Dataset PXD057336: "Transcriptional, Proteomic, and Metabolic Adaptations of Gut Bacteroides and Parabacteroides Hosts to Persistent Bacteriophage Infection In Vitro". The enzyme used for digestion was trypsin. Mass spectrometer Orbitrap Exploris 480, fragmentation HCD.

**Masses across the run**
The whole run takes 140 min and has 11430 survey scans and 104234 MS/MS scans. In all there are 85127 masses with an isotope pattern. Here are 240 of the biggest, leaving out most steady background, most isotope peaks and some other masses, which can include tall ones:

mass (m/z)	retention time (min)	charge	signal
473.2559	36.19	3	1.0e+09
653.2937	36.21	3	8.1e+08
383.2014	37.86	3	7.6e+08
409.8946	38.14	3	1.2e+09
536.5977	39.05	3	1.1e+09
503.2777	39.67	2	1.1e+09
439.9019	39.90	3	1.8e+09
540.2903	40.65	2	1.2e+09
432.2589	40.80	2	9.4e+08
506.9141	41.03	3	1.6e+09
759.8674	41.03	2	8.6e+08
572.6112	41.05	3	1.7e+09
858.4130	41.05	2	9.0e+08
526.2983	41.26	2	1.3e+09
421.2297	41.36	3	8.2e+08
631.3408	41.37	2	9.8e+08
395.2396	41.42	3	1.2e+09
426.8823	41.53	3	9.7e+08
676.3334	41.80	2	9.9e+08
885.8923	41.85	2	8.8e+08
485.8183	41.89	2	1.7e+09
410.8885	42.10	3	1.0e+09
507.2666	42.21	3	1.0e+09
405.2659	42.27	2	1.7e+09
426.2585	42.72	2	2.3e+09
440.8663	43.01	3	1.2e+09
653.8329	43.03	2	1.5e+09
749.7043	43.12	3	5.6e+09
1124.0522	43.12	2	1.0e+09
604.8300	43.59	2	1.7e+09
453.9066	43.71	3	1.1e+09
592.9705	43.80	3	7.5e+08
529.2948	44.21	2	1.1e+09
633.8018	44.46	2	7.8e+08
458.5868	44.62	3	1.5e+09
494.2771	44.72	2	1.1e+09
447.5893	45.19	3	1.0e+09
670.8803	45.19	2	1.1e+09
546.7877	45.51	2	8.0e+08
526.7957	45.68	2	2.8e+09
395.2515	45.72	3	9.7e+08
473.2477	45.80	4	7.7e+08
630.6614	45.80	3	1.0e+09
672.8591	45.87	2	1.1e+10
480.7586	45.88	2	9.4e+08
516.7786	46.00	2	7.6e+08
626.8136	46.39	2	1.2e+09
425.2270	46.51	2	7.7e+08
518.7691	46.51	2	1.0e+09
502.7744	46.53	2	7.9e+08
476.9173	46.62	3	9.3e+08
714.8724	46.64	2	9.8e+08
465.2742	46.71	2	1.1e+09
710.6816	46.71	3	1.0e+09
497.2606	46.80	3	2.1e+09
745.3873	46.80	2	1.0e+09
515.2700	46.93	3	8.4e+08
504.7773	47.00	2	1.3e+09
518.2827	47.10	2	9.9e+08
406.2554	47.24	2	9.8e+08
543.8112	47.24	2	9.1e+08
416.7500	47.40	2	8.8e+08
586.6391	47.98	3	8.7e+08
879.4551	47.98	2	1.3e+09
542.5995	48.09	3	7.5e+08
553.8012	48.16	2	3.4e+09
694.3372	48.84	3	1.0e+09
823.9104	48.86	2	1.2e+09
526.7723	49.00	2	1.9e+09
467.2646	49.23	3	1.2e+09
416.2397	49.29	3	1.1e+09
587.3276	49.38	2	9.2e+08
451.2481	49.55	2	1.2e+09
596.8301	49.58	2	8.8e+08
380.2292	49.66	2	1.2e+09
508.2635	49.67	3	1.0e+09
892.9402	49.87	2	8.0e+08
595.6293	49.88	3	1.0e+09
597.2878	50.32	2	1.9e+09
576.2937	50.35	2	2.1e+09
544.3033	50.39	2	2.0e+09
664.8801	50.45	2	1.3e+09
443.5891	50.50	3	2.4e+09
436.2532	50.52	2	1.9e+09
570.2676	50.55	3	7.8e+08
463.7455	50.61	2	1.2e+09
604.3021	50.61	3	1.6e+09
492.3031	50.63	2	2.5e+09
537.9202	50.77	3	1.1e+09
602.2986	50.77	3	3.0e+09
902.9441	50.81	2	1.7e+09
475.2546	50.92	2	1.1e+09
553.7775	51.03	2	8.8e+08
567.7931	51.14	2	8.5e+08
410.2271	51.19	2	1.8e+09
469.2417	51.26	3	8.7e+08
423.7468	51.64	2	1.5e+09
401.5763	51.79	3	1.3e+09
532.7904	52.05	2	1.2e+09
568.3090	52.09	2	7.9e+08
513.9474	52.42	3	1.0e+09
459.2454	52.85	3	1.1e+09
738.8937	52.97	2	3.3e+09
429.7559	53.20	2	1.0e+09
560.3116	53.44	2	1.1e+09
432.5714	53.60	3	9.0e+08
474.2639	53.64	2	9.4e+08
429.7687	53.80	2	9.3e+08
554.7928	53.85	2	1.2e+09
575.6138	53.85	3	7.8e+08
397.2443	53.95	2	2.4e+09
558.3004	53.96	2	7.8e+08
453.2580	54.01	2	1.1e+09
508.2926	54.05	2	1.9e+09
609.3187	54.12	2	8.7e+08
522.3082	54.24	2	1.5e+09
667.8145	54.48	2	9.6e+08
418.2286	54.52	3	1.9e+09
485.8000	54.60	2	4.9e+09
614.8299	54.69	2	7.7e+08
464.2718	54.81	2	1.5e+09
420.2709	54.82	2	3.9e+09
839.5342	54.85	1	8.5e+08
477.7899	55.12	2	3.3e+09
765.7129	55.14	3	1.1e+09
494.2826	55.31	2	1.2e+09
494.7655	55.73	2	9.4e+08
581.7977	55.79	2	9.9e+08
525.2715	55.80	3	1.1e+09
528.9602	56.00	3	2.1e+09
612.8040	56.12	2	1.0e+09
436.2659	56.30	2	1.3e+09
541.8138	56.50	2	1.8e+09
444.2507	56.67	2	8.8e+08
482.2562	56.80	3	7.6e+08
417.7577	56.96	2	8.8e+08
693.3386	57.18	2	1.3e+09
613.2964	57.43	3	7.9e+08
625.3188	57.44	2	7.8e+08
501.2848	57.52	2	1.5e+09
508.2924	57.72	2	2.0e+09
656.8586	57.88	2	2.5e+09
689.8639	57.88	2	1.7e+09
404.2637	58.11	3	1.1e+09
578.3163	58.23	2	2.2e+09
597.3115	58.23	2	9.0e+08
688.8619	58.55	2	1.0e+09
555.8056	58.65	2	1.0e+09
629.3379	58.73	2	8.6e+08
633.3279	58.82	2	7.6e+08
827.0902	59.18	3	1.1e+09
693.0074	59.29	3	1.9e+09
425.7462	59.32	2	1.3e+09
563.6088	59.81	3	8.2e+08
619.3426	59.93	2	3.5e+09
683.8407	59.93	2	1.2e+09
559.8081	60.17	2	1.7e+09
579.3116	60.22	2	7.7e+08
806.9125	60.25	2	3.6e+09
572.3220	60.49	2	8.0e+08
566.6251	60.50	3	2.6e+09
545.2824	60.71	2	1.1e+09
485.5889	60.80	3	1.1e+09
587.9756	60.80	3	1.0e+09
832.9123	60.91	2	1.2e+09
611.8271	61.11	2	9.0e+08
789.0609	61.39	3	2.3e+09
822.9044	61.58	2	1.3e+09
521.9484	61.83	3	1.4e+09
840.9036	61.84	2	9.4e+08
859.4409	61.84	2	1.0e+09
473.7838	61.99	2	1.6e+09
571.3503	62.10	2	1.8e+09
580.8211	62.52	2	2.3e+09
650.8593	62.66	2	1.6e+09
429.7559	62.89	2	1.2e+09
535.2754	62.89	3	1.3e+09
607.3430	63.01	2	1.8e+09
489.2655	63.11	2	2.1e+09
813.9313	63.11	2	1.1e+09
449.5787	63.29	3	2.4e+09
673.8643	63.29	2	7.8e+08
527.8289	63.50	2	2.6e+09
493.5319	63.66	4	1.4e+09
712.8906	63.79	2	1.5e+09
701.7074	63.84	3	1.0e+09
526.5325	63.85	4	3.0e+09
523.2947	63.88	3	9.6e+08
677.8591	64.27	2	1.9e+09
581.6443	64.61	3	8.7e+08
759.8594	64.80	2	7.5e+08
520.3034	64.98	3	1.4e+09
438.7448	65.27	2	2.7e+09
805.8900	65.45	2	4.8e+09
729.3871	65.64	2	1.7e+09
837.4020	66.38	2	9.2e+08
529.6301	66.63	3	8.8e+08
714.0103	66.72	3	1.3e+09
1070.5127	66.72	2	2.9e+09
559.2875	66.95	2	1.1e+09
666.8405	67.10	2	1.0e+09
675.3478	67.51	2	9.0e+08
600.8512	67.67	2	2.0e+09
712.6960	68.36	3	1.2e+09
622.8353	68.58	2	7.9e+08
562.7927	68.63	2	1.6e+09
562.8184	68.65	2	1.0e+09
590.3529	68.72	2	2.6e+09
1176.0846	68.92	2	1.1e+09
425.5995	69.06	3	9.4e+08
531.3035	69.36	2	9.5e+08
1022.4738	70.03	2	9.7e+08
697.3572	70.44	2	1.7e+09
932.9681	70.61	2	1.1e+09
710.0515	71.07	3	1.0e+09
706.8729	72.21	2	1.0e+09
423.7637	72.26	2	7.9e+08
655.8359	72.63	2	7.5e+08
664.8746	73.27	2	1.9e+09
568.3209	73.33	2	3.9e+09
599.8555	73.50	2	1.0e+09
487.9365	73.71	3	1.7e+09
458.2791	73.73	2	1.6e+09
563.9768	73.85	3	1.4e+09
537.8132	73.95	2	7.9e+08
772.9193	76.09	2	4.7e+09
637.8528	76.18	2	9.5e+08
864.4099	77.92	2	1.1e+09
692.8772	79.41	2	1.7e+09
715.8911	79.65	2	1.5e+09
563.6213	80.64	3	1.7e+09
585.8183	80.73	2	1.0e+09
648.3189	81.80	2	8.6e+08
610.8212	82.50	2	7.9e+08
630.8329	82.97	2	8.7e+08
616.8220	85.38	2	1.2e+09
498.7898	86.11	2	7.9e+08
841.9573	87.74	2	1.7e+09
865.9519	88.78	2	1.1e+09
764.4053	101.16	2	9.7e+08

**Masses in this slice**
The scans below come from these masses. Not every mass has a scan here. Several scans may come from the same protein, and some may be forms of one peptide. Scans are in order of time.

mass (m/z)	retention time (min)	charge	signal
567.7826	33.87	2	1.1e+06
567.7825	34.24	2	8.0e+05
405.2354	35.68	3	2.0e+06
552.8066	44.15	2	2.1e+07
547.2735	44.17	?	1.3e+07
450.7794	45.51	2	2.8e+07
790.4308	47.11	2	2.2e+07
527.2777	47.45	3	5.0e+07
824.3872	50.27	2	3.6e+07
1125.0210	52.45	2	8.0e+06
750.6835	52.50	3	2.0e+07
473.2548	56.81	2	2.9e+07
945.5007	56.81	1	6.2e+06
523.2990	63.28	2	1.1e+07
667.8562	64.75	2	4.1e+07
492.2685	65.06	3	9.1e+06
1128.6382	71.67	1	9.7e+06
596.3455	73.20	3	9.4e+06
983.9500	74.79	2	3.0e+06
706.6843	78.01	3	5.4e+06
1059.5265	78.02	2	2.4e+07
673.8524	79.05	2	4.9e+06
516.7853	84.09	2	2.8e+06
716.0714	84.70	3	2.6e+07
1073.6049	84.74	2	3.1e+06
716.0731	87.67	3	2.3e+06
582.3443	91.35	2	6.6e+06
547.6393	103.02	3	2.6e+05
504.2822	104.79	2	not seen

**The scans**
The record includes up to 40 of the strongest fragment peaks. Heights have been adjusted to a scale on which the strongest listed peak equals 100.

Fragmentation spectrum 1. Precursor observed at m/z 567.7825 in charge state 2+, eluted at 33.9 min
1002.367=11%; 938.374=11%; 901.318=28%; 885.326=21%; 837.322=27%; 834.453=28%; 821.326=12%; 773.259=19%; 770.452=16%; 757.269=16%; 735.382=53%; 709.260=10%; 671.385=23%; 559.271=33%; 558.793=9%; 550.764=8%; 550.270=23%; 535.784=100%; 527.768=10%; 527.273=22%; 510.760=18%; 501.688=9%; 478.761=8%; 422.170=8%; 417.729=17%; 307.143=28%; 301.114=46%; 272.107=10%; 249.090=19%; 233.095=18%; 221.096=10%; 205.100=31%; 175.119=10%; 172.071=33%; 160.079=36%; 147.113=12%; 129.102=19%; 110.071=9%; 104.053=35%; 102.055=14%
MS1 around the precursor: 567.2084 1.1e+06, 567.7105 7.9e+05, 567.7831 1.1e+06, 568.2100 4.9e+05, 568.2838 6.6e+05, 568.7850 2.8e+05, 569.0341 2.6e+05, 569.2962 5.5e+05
Candidates:
* NGEVGKDLM(ox)R - 0.99
Protein: Linear amide C-N hydrolase (DWX27_07070, A0AAQ0LRN0, Bacteroides intestinalis)
Peaks accounted for:
102.055,imm E
104.053,imm M
172.071,b2
175.119,y1
301.114,b3
417.729,y7 2+
478.761,y9-CH4SO 2+
510.760,y9 2+
535.784,precursor-CH4SO 2+
550.270,y4
559.271,precursor-NH3 2+
671.385,y6-CH4SO
735.382,y6
770.452,y7-CH4SO
834.453,y7
Probably mixed in: MTGAGM(ox)M(ox)DC(cam)K (2+, m/z 567.21): y1 147.113, b2 233.095, y2 307.143, y3 422.170, y6 773.259, y8 901.318, y9 1002.367

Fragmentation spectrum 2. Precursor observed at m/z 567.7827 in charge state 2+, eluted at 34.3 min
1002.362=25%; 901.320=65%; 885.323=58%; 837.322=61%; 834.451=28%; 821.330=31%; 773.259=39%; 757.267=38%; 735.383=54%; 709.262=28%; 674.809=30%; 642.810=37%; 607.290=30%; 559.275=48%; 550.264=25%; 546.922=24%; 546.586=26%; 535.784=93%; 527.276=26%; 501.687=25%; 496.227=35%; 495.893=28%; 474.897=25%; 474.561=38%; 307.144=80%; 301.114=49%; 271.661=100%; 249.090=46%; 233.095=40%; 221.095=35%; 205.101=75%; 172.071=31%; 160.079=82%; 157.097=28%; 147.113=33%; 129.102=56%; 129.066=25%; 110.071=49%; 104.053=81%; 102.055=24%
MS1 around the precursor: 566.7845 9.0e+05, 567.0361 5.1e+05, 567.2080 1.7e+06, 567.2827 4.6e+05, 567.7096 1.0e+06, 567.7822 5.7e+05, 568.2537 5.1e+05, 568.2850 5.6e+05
The same precursor as scan 1 and at about the same time. Shared peaks include that scan's b2, b3, y4, y6 and y7.
Candidates:
* NGEVGKDLM(ox)R - 0.90
Protein: Linear amide C-N hydrolase (DWX27_07070, A0AAQ0LRN0, Bacteroides intestinalis)
Peaks accounted for:
102.055,imm E
104.053,imm M
172.071,b2
301.114,b3
535.784,precursor-CH4SO 2+
550.264,y4
559.275,precursor-NH3 2+
735.383,y6
834.451,y7

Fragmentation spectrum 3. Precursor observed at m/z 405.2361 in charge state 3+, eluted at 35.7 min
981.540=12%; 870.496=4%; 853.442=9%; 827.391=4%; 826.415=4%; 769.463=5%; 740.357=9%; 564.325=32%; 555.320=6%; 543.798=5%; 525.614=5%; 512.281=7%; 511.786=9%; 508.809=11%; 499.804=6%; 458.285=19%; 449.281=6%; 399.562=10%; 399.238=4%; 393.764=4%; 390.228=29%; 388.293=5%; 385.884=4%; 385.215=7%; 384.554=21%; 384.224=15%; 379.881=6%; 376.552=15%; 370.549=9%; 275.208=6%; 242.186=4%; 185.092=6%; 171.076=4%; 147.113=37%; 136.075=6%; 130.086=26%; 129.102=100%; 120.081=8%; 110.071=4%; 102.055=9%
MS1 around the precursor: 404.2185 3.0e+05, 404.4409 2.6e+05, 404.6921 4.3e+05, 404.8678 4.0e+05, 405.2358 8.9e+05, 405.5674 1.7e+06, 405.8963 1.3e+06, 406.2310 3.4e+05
Candidates:
* YSFQTAKLKK - 0.70
Protein: Glycoside hydrolase family 2 (DXD03_11020, A0A3E4NG05, Bacteroides xylanisolvens), if the peptide is right
Peaks accounted for:
120.081,imm F
129.102,y1-H2O
130.086,y1-NH3
136.075,imm Y
147.113,y1
275.208,y2
388.293,y3
399.238,precursor-H2O 3+
399.562,precursor-NH3 3+
826.415,b7

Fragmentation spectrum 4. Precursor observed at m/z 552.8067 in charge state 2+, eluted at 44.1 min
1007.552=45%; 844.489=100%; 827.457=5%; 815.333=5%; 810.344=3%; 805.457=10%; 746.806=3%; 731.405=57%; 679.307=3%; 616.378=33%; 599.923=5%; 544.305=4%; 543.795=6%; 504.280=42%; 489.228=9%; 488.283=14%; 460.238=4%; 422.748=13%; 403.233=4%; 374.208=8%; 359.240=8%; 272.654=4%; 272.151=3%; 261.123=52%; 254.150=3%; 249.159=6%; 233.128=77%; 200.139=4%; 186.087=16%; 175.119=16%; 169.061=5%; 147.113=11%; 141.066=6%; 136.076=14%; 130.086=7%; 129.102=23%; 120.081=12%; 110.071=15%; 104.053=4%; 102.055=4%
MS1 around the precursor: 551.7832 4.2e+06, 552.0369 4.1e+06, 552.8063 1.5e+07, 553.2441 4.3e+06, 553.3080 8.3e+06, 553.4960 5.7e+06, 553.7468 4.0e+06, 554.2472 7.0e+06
Candidates:
* M(ox)ILLNDTIR - 0.95
Protein: N-acetyltransferase (DWZ32_11625, A0AB37MB78, Bacteroides intestinalis)
Peaks accounted for:
104.053,imm M
175.119,y1
261.123,b2
374.208,b3
422.748,y7 2+
504.280,y4
731.405,y6
827.457,y7-NH3
844.489,y7

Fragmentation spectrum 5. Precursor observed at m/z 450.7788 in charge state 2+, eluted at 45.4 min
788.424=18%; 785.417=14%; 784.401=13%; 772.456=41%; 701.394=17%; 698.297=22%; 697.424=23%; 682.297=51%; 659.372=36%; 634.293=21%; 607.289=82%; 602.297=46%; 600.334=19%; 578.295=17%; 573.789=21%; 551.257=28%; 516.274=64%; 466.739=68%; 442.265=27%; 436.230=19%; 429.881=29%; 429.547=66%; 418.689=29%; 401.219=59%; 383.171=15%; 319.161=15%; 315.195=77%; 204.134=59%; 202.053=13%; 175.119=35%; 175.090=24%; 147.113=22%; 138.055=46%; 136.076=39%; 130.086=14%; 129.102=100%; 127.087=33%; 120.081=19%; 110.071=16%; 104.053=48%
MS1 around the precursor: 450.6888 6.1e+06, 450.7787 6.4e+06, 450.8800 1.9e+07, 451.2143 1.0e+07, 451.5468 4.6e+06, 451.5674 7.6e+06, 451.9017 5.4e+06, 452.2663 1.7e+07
Candidates:
* KLNLLDGK - 0.99
Protein: Linear amide C-N hydrolase (DWX27_07070, A0AAQ0LRN0, Bacteroides intestinalis)
Peaks accounted for:
129.102,y1-H2O
130.086,y1-NH3
147.113,y1
204.134,y2
319.161,y3
442.265,precursor-NH3 2+
659.372,y6
697.424,b6
772.456,y7

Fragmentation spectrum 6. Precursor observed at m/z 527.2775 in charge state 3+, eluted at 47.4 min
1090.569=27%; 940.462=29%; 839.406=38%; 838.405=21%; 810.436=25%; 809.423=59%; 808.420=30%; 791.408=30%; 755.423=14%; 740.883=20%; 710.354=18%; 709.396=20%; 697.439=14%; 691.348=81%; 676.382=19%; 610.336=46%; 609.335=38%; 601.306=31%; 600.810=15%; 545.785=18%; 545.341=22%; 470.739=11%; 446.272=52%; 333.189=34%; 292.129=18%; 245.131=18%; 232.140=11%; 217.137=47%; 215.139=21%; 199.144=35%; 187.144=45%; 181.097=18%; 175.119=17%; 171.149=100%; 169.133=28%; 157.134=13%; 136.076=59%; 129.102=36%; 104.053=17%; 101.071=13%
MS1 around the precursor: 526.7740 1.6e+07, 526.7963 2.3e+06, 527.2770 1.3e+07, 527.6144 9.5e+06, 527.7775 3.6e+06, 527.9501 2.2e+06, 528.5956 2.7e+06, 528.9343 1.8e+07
Candidates:
* VVYQGNKDMVITGR - 0.90
Protein: Linear amide C-N hydrolase (DWX27_07070, A0AAQ0LRN0, Bacteroides intestinalis)
Peaks accounted for:
101.071,imm Q
104.053,imm M
136.076,imm Y
171.149,a2
175.119,y1
187.144,int. IT-CO
199.144,b2
215.139,int. IT
232.140,y2
292.129,int. YQ
333.189,y3
446.272,y4
545.341,y5
545.785,y10 2+
600.810,y11-H2O 2+
601.306,y11-NH3 2+
676.382,y6
691.348,y12 2+
740.883,y13 2+
791.408,y7
1090.569,y10

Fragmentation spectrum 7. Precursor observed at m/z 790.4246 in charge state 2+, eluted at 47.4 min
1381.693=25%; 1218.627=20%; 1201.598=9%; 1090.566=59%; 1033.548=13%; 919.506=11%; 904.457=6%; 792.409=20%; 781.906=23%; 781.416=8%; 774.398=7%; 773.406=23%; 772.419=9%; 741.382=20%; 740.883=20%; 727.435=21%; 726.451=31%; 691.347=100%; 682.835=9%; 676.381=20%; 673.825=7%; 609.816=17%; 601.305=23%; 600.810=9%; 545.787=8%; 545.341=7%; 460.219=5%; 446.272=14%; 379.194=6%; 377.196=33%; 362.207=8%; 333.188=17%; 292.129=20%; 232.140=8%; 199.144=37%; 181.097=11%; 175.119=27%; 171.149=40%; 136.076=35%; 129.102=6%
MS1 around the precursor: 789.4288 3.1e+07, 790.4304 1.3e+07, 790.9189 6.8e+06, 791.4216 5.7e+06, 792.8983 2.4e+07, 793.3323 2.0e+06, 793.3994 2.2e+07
The same neutral mass as scan 6, at another charge and at about the same time. Recurring here: scan 6's y3, y4, y5, y6, y10, y10 2+, y12 2+ and y13 2+.
Candidates:
* VVYQGNKDMVITGR - 0.90
Protein: Linear amide C-N hydrolase (DWX27_07070, A0AAQ0LRN0, Bacteroides intestinalis)
Peaks accounted for:
136.076,imm Y
171.149,a2
175.119,y1
199.144,b2
232.140,y2
292.129,int. YQ
333.188,y3
362.207,b3
446.272,y4
545.341,y5
545.787,y10 2+
600.810,y11-H2O 2+
601.305,y11-NH3 2+
609.816,y11 2+
676.381,y6
682.835,y12-NH3 2+
691.347,y12 2+
740.883,y13 2+
741.382,y13 2+ 13C
781.416,precursor-H2O 2+
781.906,precursor-NH3 2+
904.457,b8
919.506,y8
1033.548,y9
1090.566,y10
1201.598,y11-NH3
1218.627,y11
1381.693,y12

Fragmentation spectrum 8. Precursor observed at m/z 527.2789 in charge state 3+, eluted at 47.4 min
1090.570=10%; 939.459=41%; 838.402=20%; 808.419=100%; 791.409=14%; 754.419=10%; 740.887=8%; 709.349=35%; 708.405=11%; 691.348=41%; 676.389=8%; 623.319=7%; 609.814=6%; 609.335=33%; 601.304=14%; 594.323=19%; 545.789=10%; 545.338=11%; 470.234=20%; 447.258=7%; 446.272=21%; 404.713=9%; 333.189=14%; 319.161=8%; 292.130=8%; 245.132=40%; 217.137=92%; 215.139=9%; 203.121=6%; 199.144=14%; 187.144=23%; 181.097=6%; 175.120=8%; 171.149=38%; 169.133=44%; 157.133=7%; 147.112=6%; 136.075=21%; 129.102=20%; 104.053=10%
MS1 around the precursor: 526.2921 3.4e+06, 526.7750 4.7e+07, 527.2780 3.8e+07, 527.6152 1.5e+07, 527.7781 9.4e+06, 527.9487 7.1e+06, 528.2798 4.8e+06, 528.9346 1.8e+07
The same precursor as scan 6 and at about the same time. Shared peaks include that scan's y4, y5, y6, y7, y10, y10 2+, y12 2+ and y13 2+.
Candidates:
* VVYQGNKDMVITGR - 0.99
Protein: Linear amide C-N hydrolase (DWX27_07070, A0AAQ0LRN0, Bacteroides intestinalis)
Peaks accounted for:
104.053,imm M
136.075,imm Y
171.149,a2
175.120,y1
199.144,b2
333.189,y3
446.272,y4
545.338,y5
545.789,y10 2+
601.304,y11-NH3 2+
609.814,y11 2+
676.389,y6
691.348,y12 2+
740.887,y13 2+
791.409,y7
1090.570,y10

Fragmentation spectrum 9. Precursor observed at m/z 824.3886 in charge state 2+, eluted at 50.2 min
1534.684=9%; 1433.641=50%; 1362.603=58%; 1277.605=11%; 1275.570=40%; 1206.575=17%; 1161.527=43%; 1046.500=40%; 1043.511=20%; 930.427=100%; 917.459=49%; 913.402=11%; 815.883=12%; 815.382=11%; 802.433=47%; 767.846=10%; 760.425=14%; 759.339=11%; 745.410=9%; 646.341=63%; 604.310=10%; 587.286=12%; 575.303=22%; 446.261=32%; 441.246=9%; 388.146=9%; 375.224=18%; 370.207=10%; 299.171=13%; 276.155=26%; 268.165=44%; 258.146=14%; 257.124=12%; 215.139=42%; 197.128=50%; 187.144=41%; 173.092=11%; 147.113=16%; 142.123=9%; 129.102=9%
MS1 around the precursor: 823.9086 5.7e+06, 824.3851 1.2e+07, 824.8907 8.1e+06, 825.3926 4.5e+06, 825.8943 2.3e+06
Candidates:
* ITASNDEDGVAEAVEK - 0.99
Protein: Cof-like hydrolase (HMPREF2531_04207, A0A139KWR1, Bacteroides intestinalis)
Peaks accounted for:
129.102,y1-H2O
147.113,y1
173.092,int. TA
187.144,a2
197.128,b2-H2O
215.139,b2
258.146,y2-H2O
268.165,b3-H2O
276.155,y2
375.224,y3
388.146,int. ASND
446.261,y4
575.303,y5
646.341,y6
745.410,y7
759.339,y15-NH3 2+
767.846,y15 2+
802.433,y8
815.382,precursor-H2O 2+
815.883,precursor-NH3 2+
917.459,y9
1046.500,y10
1161.527,y11
1275.570,y12
1362.603,y13
1433.641,y14
1534.684,y15
Probably mixed in: LANAAYIPQNDNTNK (2+, m/z 823.90): b3 299.171, b4 370.207, b5 441.246, b6 604.310, y8 930.427, y9 1043.511, y10 1206.575, y11 1277.605

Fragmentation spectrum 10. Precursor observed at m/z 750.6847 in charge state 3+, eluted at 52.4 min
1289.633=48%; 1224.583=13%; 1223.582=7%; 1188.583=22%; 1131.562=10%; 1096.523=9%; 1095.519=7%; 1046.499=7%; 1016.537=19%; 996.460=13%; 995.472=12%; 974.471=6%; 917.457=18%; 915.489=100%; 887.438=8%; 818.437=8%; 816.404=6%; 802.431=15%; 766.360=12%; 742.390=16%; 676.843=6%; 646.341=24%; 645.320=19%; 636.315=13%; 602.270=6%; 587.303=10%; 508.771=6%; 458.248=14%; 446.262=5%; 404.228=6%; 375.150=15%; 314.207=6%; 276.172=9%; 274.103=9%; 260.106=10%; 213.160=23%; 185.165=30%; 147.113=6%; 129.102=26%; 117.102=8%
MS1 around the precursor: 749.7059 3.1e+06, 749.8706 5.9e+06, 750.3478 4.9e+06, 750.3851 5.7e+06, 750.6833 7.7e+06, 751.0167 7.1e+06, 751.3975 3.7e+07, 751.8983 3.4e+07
Candidates:
* VC(cam)ADRITASNDEDGVAEAVEK isolated at M+1 - 0.99
Protein: Cof-like hydrolase (HMPREF2531_04207, A0A139KWR1, Bacteroides intestinalis)
Peaks accounted for:
129.102,y1-H2O
147.113,y1
260.106,b2
446.262,y4
602.270,b5
646.341,y6
802.431,y8
816.404,b7
887.438,b8
917.457,y9
974.471,b9
995.472,y19 2+
1046.499,y10

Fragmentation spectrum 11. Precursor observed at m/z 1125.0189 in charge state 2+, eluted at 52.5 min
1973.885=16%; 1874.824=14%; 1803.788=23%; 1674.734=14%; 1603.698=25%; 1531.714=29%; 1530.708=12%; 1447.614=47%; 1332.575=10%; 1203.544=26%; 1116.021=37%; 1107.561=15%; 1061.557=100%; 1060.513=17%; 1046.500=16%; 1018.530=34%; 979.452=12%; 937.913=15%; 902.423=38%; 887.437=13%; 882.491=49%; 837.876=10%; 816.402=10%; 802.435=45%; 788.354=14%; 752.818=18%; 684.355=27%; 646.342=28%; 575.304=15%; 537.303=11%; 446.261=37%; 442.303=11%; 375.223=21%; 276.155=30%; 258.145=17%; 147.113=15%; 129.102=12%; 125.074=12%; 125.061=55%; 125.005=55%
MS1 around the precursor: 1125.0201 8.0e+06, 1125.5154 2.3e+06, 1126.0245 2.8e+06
Against scan 9, the neutral mass is about 601.26 Da heavier. Recurring here: that scan's y1, y2, y3, y4, y5, y6, y8 and y10. Moved by the same mass: scan 9's b2 to 816.402 (b7 here).
Candidates:
* VC(cam)ADRITASNDEDGVAEAVEK - 0.99
Protein: Cof-like hydrolase (HMPREF2531_04207, A0A139KWR1, Bacteroides intestinalis)
Peaks accounted for:
129.102,y1-H2O
147.113,y1
258.145,y2-H2O
276.155,y2
375.223,y3
446.261,y4
575.304,y5
646.342,y6
752.818,b14 2+
802.435,y8
816.402,b7
837.876,b16 2+
887.437,b8
937.913,b18 2+
1046.500,y10
1116.021,precursor-H2O 2+
1203.544,b11
1332.575,b12
1447.614,b13
1603.698,b15
1674.734,b16
1803.788,b17
1874.824,b18
1973.885,b19

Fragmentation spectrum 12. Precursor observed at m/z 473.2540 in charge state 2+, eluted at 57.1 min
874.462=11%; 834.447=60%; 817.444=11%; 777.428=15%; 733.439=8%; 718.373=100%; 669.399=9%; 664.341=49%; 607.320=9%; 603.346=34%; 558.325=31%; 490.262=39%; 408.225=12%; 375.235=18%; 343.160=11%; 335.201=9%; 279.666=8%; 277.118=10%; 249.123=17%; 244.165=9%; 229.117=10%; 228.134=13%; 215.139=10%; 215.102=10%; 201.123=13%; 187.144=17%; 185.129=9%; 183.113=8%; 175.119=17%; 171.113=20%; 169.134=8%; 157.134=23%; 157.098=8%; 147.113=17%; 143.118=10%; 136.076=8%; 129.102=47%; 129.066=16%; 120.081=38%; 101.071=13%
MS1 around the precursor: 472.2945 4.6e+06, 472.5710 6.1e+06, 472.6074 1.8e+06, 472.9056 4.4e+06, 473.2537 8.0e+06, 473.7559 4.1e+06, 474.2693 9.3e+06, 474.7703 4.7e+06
Candidates:
* AGVDIDLSR - 0.99
Protein: 3'-5' exonuclease (DWX27_07735, A0AAQ0RTF6, Bacteroides intestinalis)
Peaks accounted for:
101.071,a2
129.066,b2
175.119,y1
228.134,b3
343.160,b4
375.235,y3
490.262,y4
603.346,y5
718.373,y6
817.444,y7
874.462,y8

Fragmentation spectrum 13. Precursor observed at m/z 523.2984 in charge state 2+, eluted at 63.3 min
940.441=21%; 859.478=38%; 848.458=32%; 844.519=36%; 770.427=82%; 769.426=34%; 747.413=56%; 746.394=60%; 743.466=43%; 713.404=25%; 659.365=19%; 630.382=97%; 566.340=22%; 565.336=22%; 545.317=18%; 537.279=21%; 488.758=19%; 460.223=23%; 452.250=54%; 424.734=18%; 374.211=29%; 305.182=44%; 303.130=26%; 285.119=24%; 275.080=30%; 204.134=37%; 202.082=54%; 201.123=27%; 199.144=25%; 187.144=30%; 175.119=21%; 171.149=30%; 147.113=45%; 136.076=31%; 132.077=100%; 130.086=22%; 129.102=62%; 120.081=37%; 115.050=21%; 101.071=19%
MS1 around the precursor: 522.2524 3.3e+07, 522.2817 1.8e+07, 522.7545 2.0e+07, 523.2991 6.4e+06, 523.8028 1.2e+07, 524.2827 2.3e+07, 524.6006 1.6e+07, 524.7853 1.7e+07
Candidates:
* SNTLGALLEK - 0.99
Protein: Cof-like hydrolase (HMPREF2531_04207, A0A139KWR1, Bacteroides intestinalis)
Peaks accounted for:
129.102,y1-H2O
130.086,y1-NH3
147.113,y1
202.082,b2
285.119,b3-H2O
303.130,b3
630.382,y6
743.466,y7
844.519,y8
Probably mixed in: NC(cam)GFIFTGK (2+, m/z 522.25): y2 204.134, b2 275.080, y3 305.182, y4 452.250, y5 565.336, y7 769.426

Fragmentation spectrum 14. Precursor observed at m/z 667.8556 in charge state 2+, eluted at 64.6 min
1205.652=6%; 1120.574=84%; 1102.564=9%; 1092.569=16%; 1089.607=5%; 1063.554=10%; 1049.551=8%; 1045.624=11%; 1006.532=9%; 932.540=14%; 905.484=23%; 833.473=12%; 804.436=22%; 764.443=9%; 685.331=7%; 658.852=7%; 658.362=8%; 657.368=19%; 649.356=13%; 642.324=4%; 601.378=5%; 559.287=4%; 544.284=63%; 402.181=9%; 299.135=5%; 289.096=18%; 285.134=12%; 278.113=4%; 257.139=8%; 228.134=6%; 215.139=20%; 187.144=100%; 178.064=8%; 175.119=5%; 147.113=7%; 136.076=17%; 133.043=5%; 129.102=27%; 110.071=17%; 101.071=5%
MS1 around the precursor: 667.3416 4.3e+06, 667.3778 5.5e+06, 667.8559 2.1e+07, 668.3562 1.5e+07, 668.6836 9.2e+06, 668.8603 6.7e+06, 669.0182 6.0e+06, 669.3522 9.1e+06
Candidates:
* TIGGTTFLPGTNR - 0.99
Protein: Linear amide C-N hydrolase (DWX27_07070, A0AAQ0LRN0, Bacteroides intestinalis)
Peaks accounted for:
175.119,y1
187.144,a2
215.139,b2
228.134,int. IGG
544.284,y5
657.368,y6
658.852,precursor-H2O 2+
804.436,y7
905.484,y8
1006.532,y9
1063.554,y10
1102.564,y11-H2O
1120.574,y11

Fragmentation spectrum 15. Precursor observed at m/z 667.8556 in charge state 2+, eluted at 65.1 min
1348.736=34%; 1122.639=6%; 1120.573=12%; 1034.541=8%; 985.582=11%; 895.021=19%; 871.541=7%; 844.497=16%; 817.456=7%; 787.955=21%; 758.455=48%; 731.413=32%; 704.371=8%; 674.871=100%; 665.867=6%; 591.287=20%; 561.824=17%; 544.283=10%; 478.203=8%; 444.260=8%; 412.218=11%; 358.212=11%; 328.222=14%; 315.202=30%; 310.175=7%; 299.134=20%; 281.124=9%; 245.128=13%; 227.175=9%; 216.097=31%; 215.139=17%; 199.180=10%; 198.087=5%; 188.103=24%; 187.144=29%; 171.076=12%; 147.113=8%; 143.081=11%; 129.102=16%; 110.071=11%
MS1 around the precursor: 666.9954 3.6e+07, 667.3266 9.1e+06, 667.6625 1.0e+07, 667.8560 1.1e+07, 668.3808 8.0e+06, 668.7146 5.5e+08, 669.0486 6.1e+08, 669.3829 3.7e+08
The same precursor as scan 14 and at about the same time. Recurring here: that scan's b2, y5 and y11.
Candidates:
* TIGGTTFLPGTNR - 0.60
Protein: Linear amide C-N hydrolase (DWX27_07070, A0AAQ0LRN0, Bacteroides intestinalis), if the peptide is right
Peaks accounted for:
187.144,a2
215.139,b2
412.218,b5-H2O
544.283,y5
1120.573,y11
Probably mixed in: NTTIIIPEHNIPAFKPAK (3+, m/z 668.71): y1 147.113, b2 216.097, y3 315.202, y7 758.455, y8 871.541, y9 985.582, y10 1122.639, y12 1348.736

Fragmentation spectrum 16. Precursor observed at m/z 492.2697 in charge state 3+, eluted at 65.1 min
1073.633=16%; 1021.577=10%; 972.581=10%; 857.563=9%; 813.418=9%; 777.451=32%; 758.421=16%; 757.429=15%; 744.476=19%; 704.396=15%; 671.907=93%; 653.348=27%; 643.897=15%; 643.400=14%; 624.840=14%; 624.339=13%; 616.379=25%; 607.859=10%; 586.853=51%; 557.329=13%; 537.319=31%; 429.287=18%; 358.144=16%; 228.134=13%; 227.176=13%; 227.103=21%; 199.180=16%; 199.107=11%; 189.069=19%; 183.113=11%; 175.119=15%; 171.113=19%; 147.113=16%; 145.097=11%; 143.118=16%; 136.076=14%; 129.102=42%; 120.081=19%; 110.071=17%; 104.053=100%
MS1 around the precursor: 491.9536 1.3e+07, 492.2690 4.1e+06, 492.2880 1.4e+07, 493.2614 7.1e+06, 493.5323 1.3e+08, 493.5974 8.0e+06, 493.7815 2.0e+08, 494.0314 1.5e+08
Candidates:
* INPEMLPYLEKK - 0.90
Protein: Cof-like hydrolase (HMPREF2531_04207, A0A139KWR1, Bacteroides intestinalis)
Peaks accounted for:
104.053,imm M
129.102,y1-H2O
136.076,imm Y
147.113,y1
228.134,b2
358.144,int. PEM
624.339,y10 2+
624.840,y10 2+ 13C
777.451,y6
1021.577,y8
Probably mixed in: MGIVTDIKEALRK (3+, m/z 491.95): b2 189.069, y5 616.379, y6 744.476, y7 857.563, y8 972.581, y9 1073.633

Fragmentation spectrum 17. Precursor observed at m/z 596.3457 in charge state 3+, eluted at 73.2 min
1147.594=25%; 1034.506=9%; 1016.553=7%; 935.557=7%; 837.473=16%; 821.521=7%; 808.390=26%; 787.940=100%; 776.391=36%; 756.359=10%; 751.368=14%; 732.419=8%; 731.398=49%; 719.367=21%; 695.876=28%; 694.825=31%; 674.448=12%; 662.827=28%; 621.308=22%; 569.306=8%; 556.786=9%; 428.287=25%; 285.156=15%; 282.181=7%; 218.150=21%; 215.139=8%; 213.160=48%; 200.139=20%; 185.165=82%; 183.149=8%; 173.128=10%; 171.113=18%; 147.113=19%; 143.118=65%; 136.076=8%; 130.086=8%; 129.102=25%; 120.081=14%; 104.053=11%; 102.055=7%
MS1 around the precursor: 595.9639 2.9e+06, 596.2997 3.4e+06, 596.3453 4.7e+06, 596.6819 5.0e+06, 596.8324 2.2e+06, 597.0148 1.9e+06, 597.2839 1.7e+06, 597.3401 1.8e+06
Candidates:
* IVLASGRPTYGLMPIAK - 0.65
* IVLASGRPTYGLMPLAK - 0.20
Protein: Cof-like hydrolase (HMPREF2531_04207, A0A139KWR1, Bacteroides intestinalis)
Fragments explained for the first candidate:
104.053,imm M
129.102,y1-H2O
130.086,y1-NH3
136.076,imm Y
143.118,int. GL-CO
147.113,y1
171.113,int. GL
185.165,a2
200.139,y2-H2O
213.160,b2
218.150,y2
282.181,int. PIA
428.287,y4
695.876,y13 2+
731.398,y14 2+
787.940,y15 2+
837.473,y16 2+

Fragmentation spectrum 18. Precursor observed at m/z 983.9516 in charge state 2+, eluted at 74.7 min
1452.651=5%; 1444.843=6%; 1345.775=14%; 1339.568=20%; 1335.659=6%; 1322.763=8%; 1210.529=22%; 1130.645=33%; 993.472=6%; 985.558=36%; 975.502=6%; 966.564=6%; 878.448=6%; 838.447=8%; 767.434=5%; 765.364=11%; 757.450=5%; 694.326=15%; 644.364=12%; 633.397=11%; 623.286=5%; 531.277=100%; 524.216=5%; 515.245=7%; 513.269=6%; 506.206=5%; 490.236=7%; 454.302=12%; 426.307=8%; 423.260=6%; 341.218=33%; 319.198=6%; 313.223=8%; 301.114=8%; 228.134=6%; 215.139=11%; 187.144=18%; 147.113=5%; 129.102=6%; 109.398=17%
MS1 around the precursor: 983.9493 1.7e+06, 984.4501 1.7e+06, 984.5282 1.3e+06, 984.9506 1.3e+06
Candidates:
* TIANDIEGC(cam)DLAGFNSNR - 0.99
Protein: 3'-5' exonuclease (DWX27_07735, A0AAQ0RTF6, Bacteroides intestinalis)
Peaks accounted for:
187.144,a2
215.139,b2
301.114,int. AND
490.236,y4
515.245,b5
694.326,y6
765.364,y7
878.448,y8
993.472,y9
1210.529,y11
1339.568,y12
1452.651,y13

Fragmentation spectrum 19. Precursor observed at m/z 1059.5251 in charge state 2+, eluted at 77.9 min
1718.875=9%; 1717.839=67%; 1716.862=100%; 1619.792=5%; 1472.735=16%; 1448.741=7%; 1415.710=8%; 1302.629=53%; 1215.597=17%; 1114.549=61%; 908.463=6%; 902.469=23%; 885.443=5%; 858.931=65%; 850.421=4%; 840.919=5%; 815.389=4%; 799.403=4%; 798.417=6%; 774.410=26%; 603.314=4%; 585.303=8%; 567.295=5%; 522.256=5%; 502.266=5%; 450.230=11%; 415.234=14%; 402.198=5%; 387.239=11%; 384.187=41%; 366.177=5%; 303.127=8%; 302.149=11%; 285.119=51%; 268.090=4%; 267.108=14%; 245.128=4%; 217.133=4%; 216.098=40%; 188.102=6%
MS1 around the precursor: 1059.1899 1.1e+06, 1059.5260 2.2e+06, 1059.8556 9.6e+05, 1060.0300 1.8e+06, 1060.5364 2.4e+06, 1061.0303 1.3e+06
Candidates:
* NTSVPFGISTPDQPNISSTR - 0.99
Protein: Linear amide C-N hydrolase (DWX27_07070, A0AAQ0LRN0, Bacteroides intestinalis)
Peaks accounted for:
188.102,a2
216.098,b2
217.133,int. PF-CO
245.128,int. PF
285.119,b3-H2O
302.149,int. PFG
303.127,b3
384.187,b4-H2O
402.198,b4
415.234,int. PFGI
450.230,y4
502.266,int. PFGIS
603.314,int. PFGIST
774.410,y7
798.417,b8-H2O
799.403,b8-NH3
850.421,y16-NH3 2+
858.931,y16 2+
885.443,b9-H2O
902.469,y8
908.463,y17 2+
1114.549,y10
1215.597,y11
1302.629,y12
1415.710,y13
1472.735,y14
1619.792,y15
1716.862,y16

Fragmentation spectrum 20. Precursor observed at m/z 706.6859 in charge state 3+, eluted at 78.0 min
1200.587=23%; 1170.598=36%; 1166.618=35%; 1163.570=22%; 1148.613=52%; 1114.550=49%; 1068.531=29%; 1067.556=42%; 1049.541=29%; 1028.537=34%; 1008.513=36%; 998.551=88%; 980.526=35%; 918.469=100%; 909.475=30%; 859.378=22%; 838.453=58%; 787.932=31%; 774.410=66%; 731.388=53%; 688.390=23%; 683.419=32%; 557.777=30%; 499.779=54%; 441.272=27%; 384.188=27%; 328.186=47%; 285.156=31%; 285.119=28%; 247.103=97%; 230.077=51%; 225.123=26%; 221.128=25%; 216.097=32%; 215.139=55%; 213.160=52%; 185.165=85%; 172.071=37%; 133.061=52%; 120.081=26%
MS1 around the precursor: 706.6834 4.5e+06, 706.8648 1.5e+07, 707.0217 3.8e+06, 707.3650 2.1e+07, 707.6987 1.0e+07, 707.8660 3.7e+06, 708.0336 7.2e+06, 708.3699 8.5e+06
The same neutral mass as scan 19, in a different charge state and at about the same time. The peaks in common include that scan's b2, y7 and y10.
Candidates:
* NTSVPFGISTPDQPNISSTR - 0.60
Protein: Linear amide C-N hydrolase (DWX27_07070, A0AAQ0LRN0, Bacteroides intestinalis), if the peptide is right
Peaks accounted for:
120.081,imm F
216.097,b2
285.119,b3-H2O
384.188,b4-H2O
557.777,y10 2+
774.410,y7
1114.550,y10
Probably mixed in: VLDLIAHM(ox)ASVNN (2+, m/z 706.87): y1 133.061, b2 213.160, y2 247.103, b3 328.186, b4 441.272, y8 859.378, b9 980.526, b10 1067.556, b11 1166.618

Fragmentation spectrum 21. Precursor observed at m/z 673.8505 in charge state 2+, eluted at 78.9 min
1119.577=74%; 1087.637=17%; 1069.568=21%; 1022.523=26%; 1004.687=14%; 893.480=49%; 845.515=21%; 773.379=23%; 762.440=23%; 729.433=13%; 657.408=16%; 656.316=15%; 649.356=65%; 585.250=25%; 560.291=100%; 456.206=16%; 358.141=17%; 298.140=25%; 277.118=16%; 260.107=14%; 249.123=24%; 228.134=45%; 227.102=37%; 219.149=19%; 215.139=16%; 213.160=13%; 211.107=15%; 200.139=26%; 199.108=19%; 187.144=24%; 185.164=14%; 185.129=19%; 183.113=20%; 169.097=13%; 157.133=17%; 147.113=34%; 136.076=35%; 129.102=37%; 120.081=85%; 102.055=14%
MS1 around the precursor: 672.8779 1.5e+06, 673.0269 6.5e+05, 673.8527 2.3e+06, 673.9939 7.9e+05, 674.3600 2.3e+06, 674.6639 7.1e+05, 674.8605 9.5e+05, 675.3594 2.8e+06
Relative to scan 16, this peptide measures about 128.10 Da lighter. Shared peaks include scan 16's b2 and y1. Moved by the same mass, divided by the ion's charge: that scan's y6 to 649.356 (y5 here), y8 to 893.480 (y7 here), y10 2+ to 560.291 (y9 2+ here).
Candidates:
* INPEMLPYLEK - 0.90
Protein: Cof-like hydrolase (HMPREF2531_04207, A0A139KWR1, Bacteroides intestinalis)
Peaks accounted for:
102.055,imm E
129.102,y1-H2O
136.076,imm Y
147.113,y1
199.108,int. PE-CO
200.139,a2
211.107,b2-NH3
227.102,int. PE
228.134,b2
358.141,int. PEM
560.291,y9 2+
649.356,y5
762.440,y6
893.480,y7
1022.523,y8
1119.577,y9

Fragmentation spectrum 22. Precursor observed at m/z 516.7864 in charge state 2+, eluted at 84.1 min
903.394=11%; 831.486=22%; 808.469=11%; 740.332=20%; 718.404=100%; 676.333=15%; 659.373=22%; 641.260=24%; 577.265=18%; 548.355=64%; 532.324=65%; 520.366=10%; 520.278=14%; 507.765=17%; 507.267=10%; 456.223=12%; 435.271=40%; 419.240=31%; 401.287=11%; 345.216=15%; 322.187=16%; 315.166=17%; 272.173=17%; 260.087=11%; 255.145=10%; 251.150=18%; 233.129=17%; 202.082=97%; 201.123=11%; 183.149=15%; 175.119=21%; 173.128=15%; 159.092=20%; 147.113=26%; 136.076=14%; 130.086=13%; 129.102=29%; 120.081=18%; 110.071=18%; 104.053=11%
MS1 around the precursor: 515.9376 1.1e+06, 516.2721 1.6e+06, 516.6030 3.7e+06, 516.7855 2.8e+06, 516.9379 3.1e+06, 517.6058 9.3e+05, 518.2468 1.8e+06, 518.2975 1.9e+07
Candidates:
* SNIWIFPR - 0.99
Protein: Linear amide C-N hydrolase (DWX27_07070, A0AAQ0LRN0, Bacteroides intestinalis)
Peaks accounted for:
120.081,imm F
159.092,imm W
175.119,y1
202.082,b2
255.145,y2-NH3
272.173,y2
315.166,b3
419.240,y3
532.324,y4
718.404,y5
831.486,y6
Probably mixed in: HLALLPYVTDMM(ox)K (3+, m/z 516.60): y1 147.113, b2 251.150, b3 322.187, b4 435.271, b5 548.355, y5 641.260, y6 740.332, b7 808.469, y7 903.394

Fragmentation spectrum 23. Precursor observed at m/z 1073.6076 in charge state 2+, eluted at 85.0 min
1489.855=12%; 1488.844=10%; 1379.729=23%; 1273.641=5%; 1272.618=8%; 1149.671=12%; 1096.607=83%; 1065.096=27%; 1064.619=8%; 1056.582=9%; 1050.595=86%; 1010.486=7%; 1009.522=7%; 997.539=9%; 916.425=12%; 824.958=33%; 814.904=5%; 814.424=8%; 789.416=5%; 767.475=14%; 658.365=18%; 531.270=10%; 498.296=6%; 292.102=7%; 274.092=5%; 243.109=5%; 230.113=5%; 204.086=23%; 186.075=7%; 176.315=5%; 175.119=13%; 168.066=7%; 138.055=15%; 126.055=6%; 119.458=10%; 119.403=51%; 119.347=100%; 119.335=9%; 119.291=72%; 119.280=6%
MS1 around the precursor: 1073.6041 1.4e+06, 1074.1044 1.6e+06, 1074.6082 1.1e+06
Candidates:
* AILAEIRPADVPLEQLNQR - 0.90
Protein: Cof-like hydrolase (HMPREF2531_04207, A0A139KWR1, Bacteroides intestinalis)
Peaks accounted for:
175.119,y1
243.109,int. NQ
498.296,b5
658.365,y5
767.475,b7
824.958,y14 2+
997.539,y8
1050.595,b10
1065.096,precursor-NH3 2+
1096.607,y9
1149.671,b11
1379.729,y12
1488.844,b14
1489.855,b14 13C

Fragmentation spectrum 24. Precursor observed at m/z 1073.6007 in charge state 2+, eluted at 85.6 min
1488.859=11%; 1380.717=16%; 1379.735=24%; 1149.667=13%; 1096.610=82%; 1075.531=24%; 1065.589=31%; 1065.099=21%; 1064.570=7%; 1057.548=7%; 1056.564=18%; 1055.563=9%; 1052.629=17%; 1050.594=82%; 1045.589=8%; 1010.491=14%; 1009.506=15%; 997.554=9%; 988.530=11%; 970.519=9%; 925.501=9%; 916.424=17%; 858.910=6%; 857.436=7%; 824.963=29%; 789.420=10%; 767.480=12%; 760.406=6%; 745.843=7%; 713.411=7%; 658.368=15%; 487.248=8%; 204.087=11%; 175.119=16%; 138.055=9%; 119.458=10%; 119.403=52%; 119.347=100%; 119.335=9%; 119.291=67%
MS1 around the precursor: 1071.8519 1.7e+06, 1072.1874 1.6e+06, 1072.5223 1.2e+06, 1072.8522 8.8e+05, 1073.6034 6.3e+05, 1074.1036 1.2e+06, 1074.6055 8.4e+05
Same precursor as scan 23. Shared peaks include that scan's b11, b14, y1, y5, y8, y9, y12 and y14 2+.
Candidates:
* AILAEIRPADVPLEQLNQR - 0.90
Protein: Cof-like hydrolase (HMPREF2531_04207, A0A139KWR1, Bacteroides intestinalis)
Peaks accounted for:
175.119,y1
658.368,y5
767.480,b7
824.963,y14 2+
997.554,y8
1050.594,b10
1065.099,precursor-NH3 2+
1096.610,y9
1149.667,b11
1379.735,y12
1488.859,b14

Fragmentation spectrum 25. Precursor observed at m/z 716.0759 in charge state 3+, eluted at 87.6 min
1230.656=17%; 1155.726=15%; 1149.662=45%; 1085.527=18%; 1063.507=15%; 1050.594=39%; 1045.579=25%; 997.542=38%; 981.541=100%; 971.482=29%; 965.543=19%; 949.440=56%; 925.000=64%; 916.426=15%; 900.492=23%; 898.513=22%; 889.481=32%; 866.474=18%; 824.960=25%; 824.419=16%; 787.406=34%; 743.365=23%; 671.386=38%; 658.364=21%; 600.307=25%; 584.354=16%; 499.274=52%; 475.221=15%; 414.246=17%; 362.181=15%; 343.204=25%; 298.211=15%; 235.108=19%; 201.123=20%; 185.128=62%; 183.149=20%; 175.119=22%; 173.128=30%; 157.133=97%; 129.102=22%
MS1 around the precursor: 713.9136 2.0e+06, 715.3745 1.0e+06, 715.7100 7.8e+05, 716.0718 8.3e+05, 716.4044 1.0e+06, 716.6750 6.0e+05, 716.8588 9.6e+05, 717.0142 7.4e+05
The same neutral mass as scan 23, in a different charge state, but 3 min later. Shared peaks include that scan's b10, b11, y1, y5, y8 and y14 2+.
Candidates:
* AILAEIRPADVPLEQLNQR - 0.90
Protein: Cof-like hydrolase (HMPREF2531_04207, A0A139KWR1, Bacteroides intestinalis)
Peaks accounted for:
157.133,a2
175.119,y1
185.128,b2
298.211,b3
499.274,y8 2+
658.364,y5
787.406,y6
824.960,y14 2+
889.481,y15 2+
900.492,y7
925.000,y16 2+
981.541,y17 2+
997.542,y8
1050.594,b10
1149.662,b11

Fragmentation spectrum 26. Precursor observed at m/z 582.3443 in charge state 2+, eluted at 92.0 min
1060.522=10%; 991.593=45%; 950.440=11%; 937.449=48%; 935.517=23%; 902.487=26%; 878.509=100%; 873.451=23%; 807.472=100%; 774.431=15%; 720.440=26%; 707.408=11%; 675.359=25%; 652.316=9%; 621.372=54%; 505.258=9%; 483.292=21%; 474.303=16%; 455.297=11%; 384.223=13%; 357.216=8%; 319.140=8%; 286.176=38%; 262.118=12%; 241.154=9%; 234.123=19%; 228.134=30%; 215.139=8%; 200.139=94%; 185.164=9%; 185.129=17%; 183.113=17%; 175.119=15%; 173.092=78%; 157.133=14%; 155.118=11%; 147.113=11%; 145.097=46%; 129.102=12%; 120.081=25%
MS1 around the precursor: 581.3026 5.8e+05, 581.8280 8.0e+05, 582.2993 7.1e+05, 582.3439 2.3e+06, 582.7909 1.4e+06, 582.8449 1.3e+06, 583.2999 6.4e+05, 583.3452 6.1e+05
Candidates:
* TALASVFSVIR - 0.99
Protein: Linear amide C-N hydrolase (DWX27_07070, A0AAQ0LRN0, Bacteroides intestinalis)
Peaks accounted for:
120.081,imm F
145.097,a2
157.133,int. AL-CO
173.092,b2
175.119,y1
185.129,int. AL
286.176,b3
357.216,b4
474.303,y4
621.372,y5
720.440,y6
807.472,y7
878.509,y8
991.593,y9

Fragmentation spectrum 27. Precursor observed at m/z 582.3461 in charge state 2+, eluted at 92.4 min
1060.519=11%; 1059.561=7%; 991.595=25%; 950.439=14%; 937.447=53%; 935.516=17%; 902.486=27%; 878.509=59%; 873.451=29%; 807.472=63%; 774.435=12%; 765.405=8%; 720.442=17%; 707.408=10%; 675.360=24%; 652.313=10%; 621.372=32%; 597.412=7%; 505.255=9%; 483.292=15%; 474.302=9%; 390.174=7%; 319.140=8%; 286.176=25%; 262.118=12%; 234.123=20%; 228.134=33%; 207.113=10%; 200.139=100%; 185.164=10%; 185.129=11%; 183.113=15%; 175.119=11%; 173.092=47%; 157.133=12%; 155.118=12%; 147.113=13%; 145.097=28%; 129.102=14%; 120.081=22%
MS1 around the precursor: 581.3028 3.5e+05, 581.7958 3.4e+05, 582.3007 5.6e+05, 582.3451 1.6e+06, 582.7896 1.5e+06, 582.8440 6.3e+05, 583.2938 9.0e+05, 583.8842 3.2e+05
The same precursor as scan 26 and at about the same time. The peaks in common include that scan's b3, y1, y4, y5, y6, y7, y8 and y9.
Candidates:
* TALASVFSVIR - 0.90
Protein: Linear amide C-N hydrolase (DWX27_07070, A0AAQ0LRN0, Bacteroides intestinalis)
Peaks accounted for:
120.081,imm F
145.097,a2
173.092,b2
175.119,y1
286.176,b3
474.302,y4
621.372,y5
720.442,y6
807.472,y7
878.509,y8
991.595,y9

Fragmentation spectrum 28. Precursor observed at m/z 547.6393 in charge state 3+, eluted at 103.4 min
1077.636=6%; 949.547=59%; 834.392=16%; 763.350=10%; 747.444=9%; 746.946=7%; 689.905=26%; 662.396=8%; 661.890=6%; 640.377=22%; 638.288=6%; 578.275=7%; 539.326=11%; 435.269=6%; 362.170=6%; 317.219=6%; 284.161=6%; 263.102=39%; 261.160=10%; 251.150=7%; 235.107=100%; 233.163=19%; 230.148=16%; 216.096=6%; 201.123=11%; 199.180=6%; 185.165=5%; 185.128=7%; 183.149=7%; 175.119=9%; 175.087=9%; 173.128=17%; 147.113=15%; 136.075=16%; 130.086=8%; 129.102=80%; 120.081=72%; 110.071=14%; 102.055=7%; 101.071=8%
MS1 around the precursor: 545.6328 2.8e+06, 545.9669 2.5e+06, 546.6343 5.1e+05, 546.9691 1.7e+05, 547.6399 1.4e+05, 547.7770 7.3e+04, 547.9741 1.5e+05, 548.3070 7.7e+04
Candidates:
* DFVTTKPFQFLGIK - 0.90
Protein: Linear amide C-N hydrolase (DWX27_07070, A0AAQ0LRN0, Bacteroides intestinalis)
Peaks accounted for:
101.071,imm Q
120.081,imm F
129.102,y1-H2O
130.086,y1-NH3
147.113,y1
173.128,int. VT-CO
201.123,int. VT
230.148,int. TK
233.163,int. FL-CO
235.107,a2
261.160,int. FL
263.102,b2
317.219,y3
362.170,b3
539.326,y9 2+
640.377,y11 2+
689.905,y12 2+
949.547,y8
1077.636,y9

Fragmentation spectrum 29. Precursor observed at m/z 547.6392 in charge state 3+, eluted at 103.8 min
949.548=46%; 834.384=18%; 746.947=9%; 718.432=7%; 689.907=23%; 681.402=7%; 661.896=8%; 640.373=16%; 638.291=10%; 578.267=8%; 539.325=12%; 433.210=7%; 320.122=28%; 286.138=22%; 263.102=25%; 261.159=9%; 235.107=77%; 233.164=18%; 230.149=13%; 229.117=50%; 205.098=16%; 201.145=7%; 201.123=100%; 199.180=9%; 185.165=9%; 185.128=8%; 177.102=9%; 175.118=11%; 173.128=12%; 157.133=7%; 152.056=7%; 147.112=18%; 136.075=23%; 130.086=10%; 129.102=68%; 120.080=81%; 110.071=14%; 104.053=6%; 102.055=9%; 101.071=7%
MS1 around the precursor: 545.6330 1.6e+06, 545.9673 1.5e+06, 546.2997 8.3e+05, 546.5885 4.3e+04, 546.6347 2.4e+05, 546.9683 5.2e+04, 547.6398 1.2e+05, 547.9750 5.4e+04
The same precursor as scan 28 and at about the same time. The peaks in common include scan 28's b2, y1, y8, y9 2+, y11 2+ and y12 2+.
Candidates:
* DFVTTKPFQFLGIK - 0.90
Protein: Linear amide C-N hydrolase (DWX27_07070, A0AAQ0LRN0, Bacteroides intestinalis)
Peaks accounted for:
101.071,imm Q
120.080,imm F
129.102,y1-H2O
130.086,y1-NH3
147.112,y1
235.107,a2
263.102,b2
539.325,y9 2+
640.373,y11 2+
689.907,y12 2+
949.548,y8

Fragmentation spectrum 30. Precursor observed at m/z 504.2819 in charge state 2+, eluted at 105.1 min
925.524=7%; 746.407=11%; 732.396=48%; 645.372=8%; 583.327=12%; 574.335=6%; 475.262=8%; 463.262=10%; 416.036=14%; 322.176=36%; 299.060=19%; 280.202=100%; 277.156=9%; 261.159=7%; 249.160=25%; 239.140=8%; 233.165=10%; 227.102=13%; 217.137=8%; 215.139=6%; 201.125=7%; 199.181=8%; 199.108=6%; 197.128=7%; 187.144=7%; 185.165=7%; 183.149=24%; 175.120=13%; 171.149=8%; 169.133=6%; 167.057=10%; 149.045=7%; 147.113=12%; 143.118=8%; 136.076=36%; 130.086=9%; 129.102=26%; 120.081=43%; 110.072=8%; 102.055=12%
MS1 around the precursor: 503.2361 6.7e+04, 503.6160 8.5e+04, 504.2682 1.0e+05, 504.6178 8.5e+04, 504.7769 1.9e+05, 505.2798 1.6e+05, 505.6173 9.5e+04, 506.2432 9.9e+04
Candidates: no confident match

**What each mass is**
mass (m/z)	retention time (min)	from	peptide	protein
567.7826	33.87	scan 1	NGEVGKDLM(ox)R	Linear amide C-N hydrolase (A0AAQ0LRN0)
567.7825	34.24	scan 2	NGEVGKDLM(ox)R	Linear amide C-N hydrolase (A0AAQ0LRN0)
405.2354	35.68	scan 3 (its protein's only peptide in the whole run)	YSFQTAKLKK (uncertain)	Glycoside hydrolase family 2 (A0A3E4NG05), if the peptide is right (rests on one peptide)
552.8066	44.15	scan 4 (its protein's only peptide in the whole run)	M(ox)ILLNDTIR	N-acetyltransferase (A0AB37MB78) (rests on one peptide)
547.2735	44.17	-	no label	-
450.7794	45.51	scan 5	KLNLLDGK	Linear amide C-N hydrolase (A0AAQ0LRN0)
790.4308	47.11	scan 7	VVYQGNKDMVITGR	Linear amide C-N hydrolase (A0AAQ0LRN0)
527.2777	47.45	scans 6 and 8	VVYQGNKDMVITGR	Linear amide C-N hydrolase (A0AAQ0LRN0)
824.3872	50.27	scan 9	ITASNDEDGVAEAVEK	Cof-like hydrolase (A0A139KWR1)
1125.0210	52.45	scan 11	VC(cam)ADRITASNDEDGVAEAVEK	Cof-like hydrolase (A0A139KWR1)
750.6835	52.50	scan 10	VC(cam)ADRITASNDEDGVAEAVEK isolated at M+1	Cof-like hydrolase (A0A139KWR1)
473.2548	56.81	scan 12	AGVDIDLSR	3'-5' exonuclease (A0AAQ0RTF6)
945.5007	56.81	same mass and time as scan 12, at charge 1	AGVDIDLSR	3'-5' exonuclease (A0AAQ0RTF6)
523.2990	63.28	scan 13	SNTLGALLEK	Cof-like hydrolase (A0A139KWR1)
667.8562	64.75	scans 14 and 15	TIGGTTFLPGTNR	Linear amide C-N hydrolase (A0AAQ0LRN0)
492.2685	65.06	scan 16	INPEMLPYLEKK	Cof-like hydrolase (A0A139KWR1)
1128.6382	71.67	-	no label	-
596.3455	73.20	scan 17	IVLASGRPTYGLMPIAK (I or L uncertain)	Cof-like hydrolase (A0A139KWR1)
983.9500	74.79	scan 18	TIANDIEGC(cam)DLAGFNSNR	3'-5' exonuclease (A0AAQ0RTF6)
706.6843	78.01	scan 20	NTSVPFGISTPDQPNISSTR (uncertain)	Linear amide C-N hydrolase (A0AAQ0LRN0), if the peptide is right
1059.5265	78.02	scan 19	NTSVPFGISTPDQPNISSTR	Linear amide C-N hydrolase (A0AAQ0LRN0)
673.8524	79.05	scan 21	INPEMLPYLEK	Cof-like hydrolase (A0A139KWR1)
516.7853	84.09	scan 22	SNIWIFPR	Linear amide C-N hydrolase (A0AAQ0LRN0)
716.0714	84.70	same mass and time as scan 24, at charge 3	AILAEIRPADVPLEQLNQR	Cof-like hydrolase (A0A139KWR1)
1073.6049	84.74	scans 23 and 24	AILAEIRPADVPLEQLNQR	Cof-like hydrolase (A0A139KWR1)
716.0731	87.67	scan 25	AILAEIRPADVPLEQLNQR	Cof-like hydrolase (A0A139KWR1)
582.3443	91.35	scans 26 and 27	TALASVFSVIR	Linear amide C-N hydrolase (A0AAQ0LRN0)
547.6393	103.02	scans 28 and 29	DFVTTKPFQFLGIK	Linear amide C-N hydrolase (A0AAQ0LRN0)
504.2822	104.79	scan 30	no label	-

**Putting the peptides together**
- Scans 1, 2, 5, 6, 7, 8, 14, 19, 22, 26, 27, 28 and 29: 8 peptides of Linear amide C-N hydrolase (DWX27_07070, A0AAQ0LRN0, Bacteroides intestinalis). These scans cover residues 22-35, 45-52, 57-66, 208-220, 243-273, 313-320 and 329-342 of its 342 residues. Scans 15 and 20 may belong here too.
- Scans 9, 10, 11, 13, 16, 17, 21, 23, 24 and 25: 7 peptides of Cof-like hydrolase (HMPREF2531_04207, A0A139KWR1, Bacteroides intestinalis). These scans cover residues 39-55, 88-99, 198-207 and 246-285 of its 410 residues.
- Scans 12 and 18: 2 peptides of 3'-5' exonuclease (DWX27_07735, A0AAQ0RTF6, Bacteroides intestinalis). These scans cover residues 80-97 and 110-118 of its 256 residues.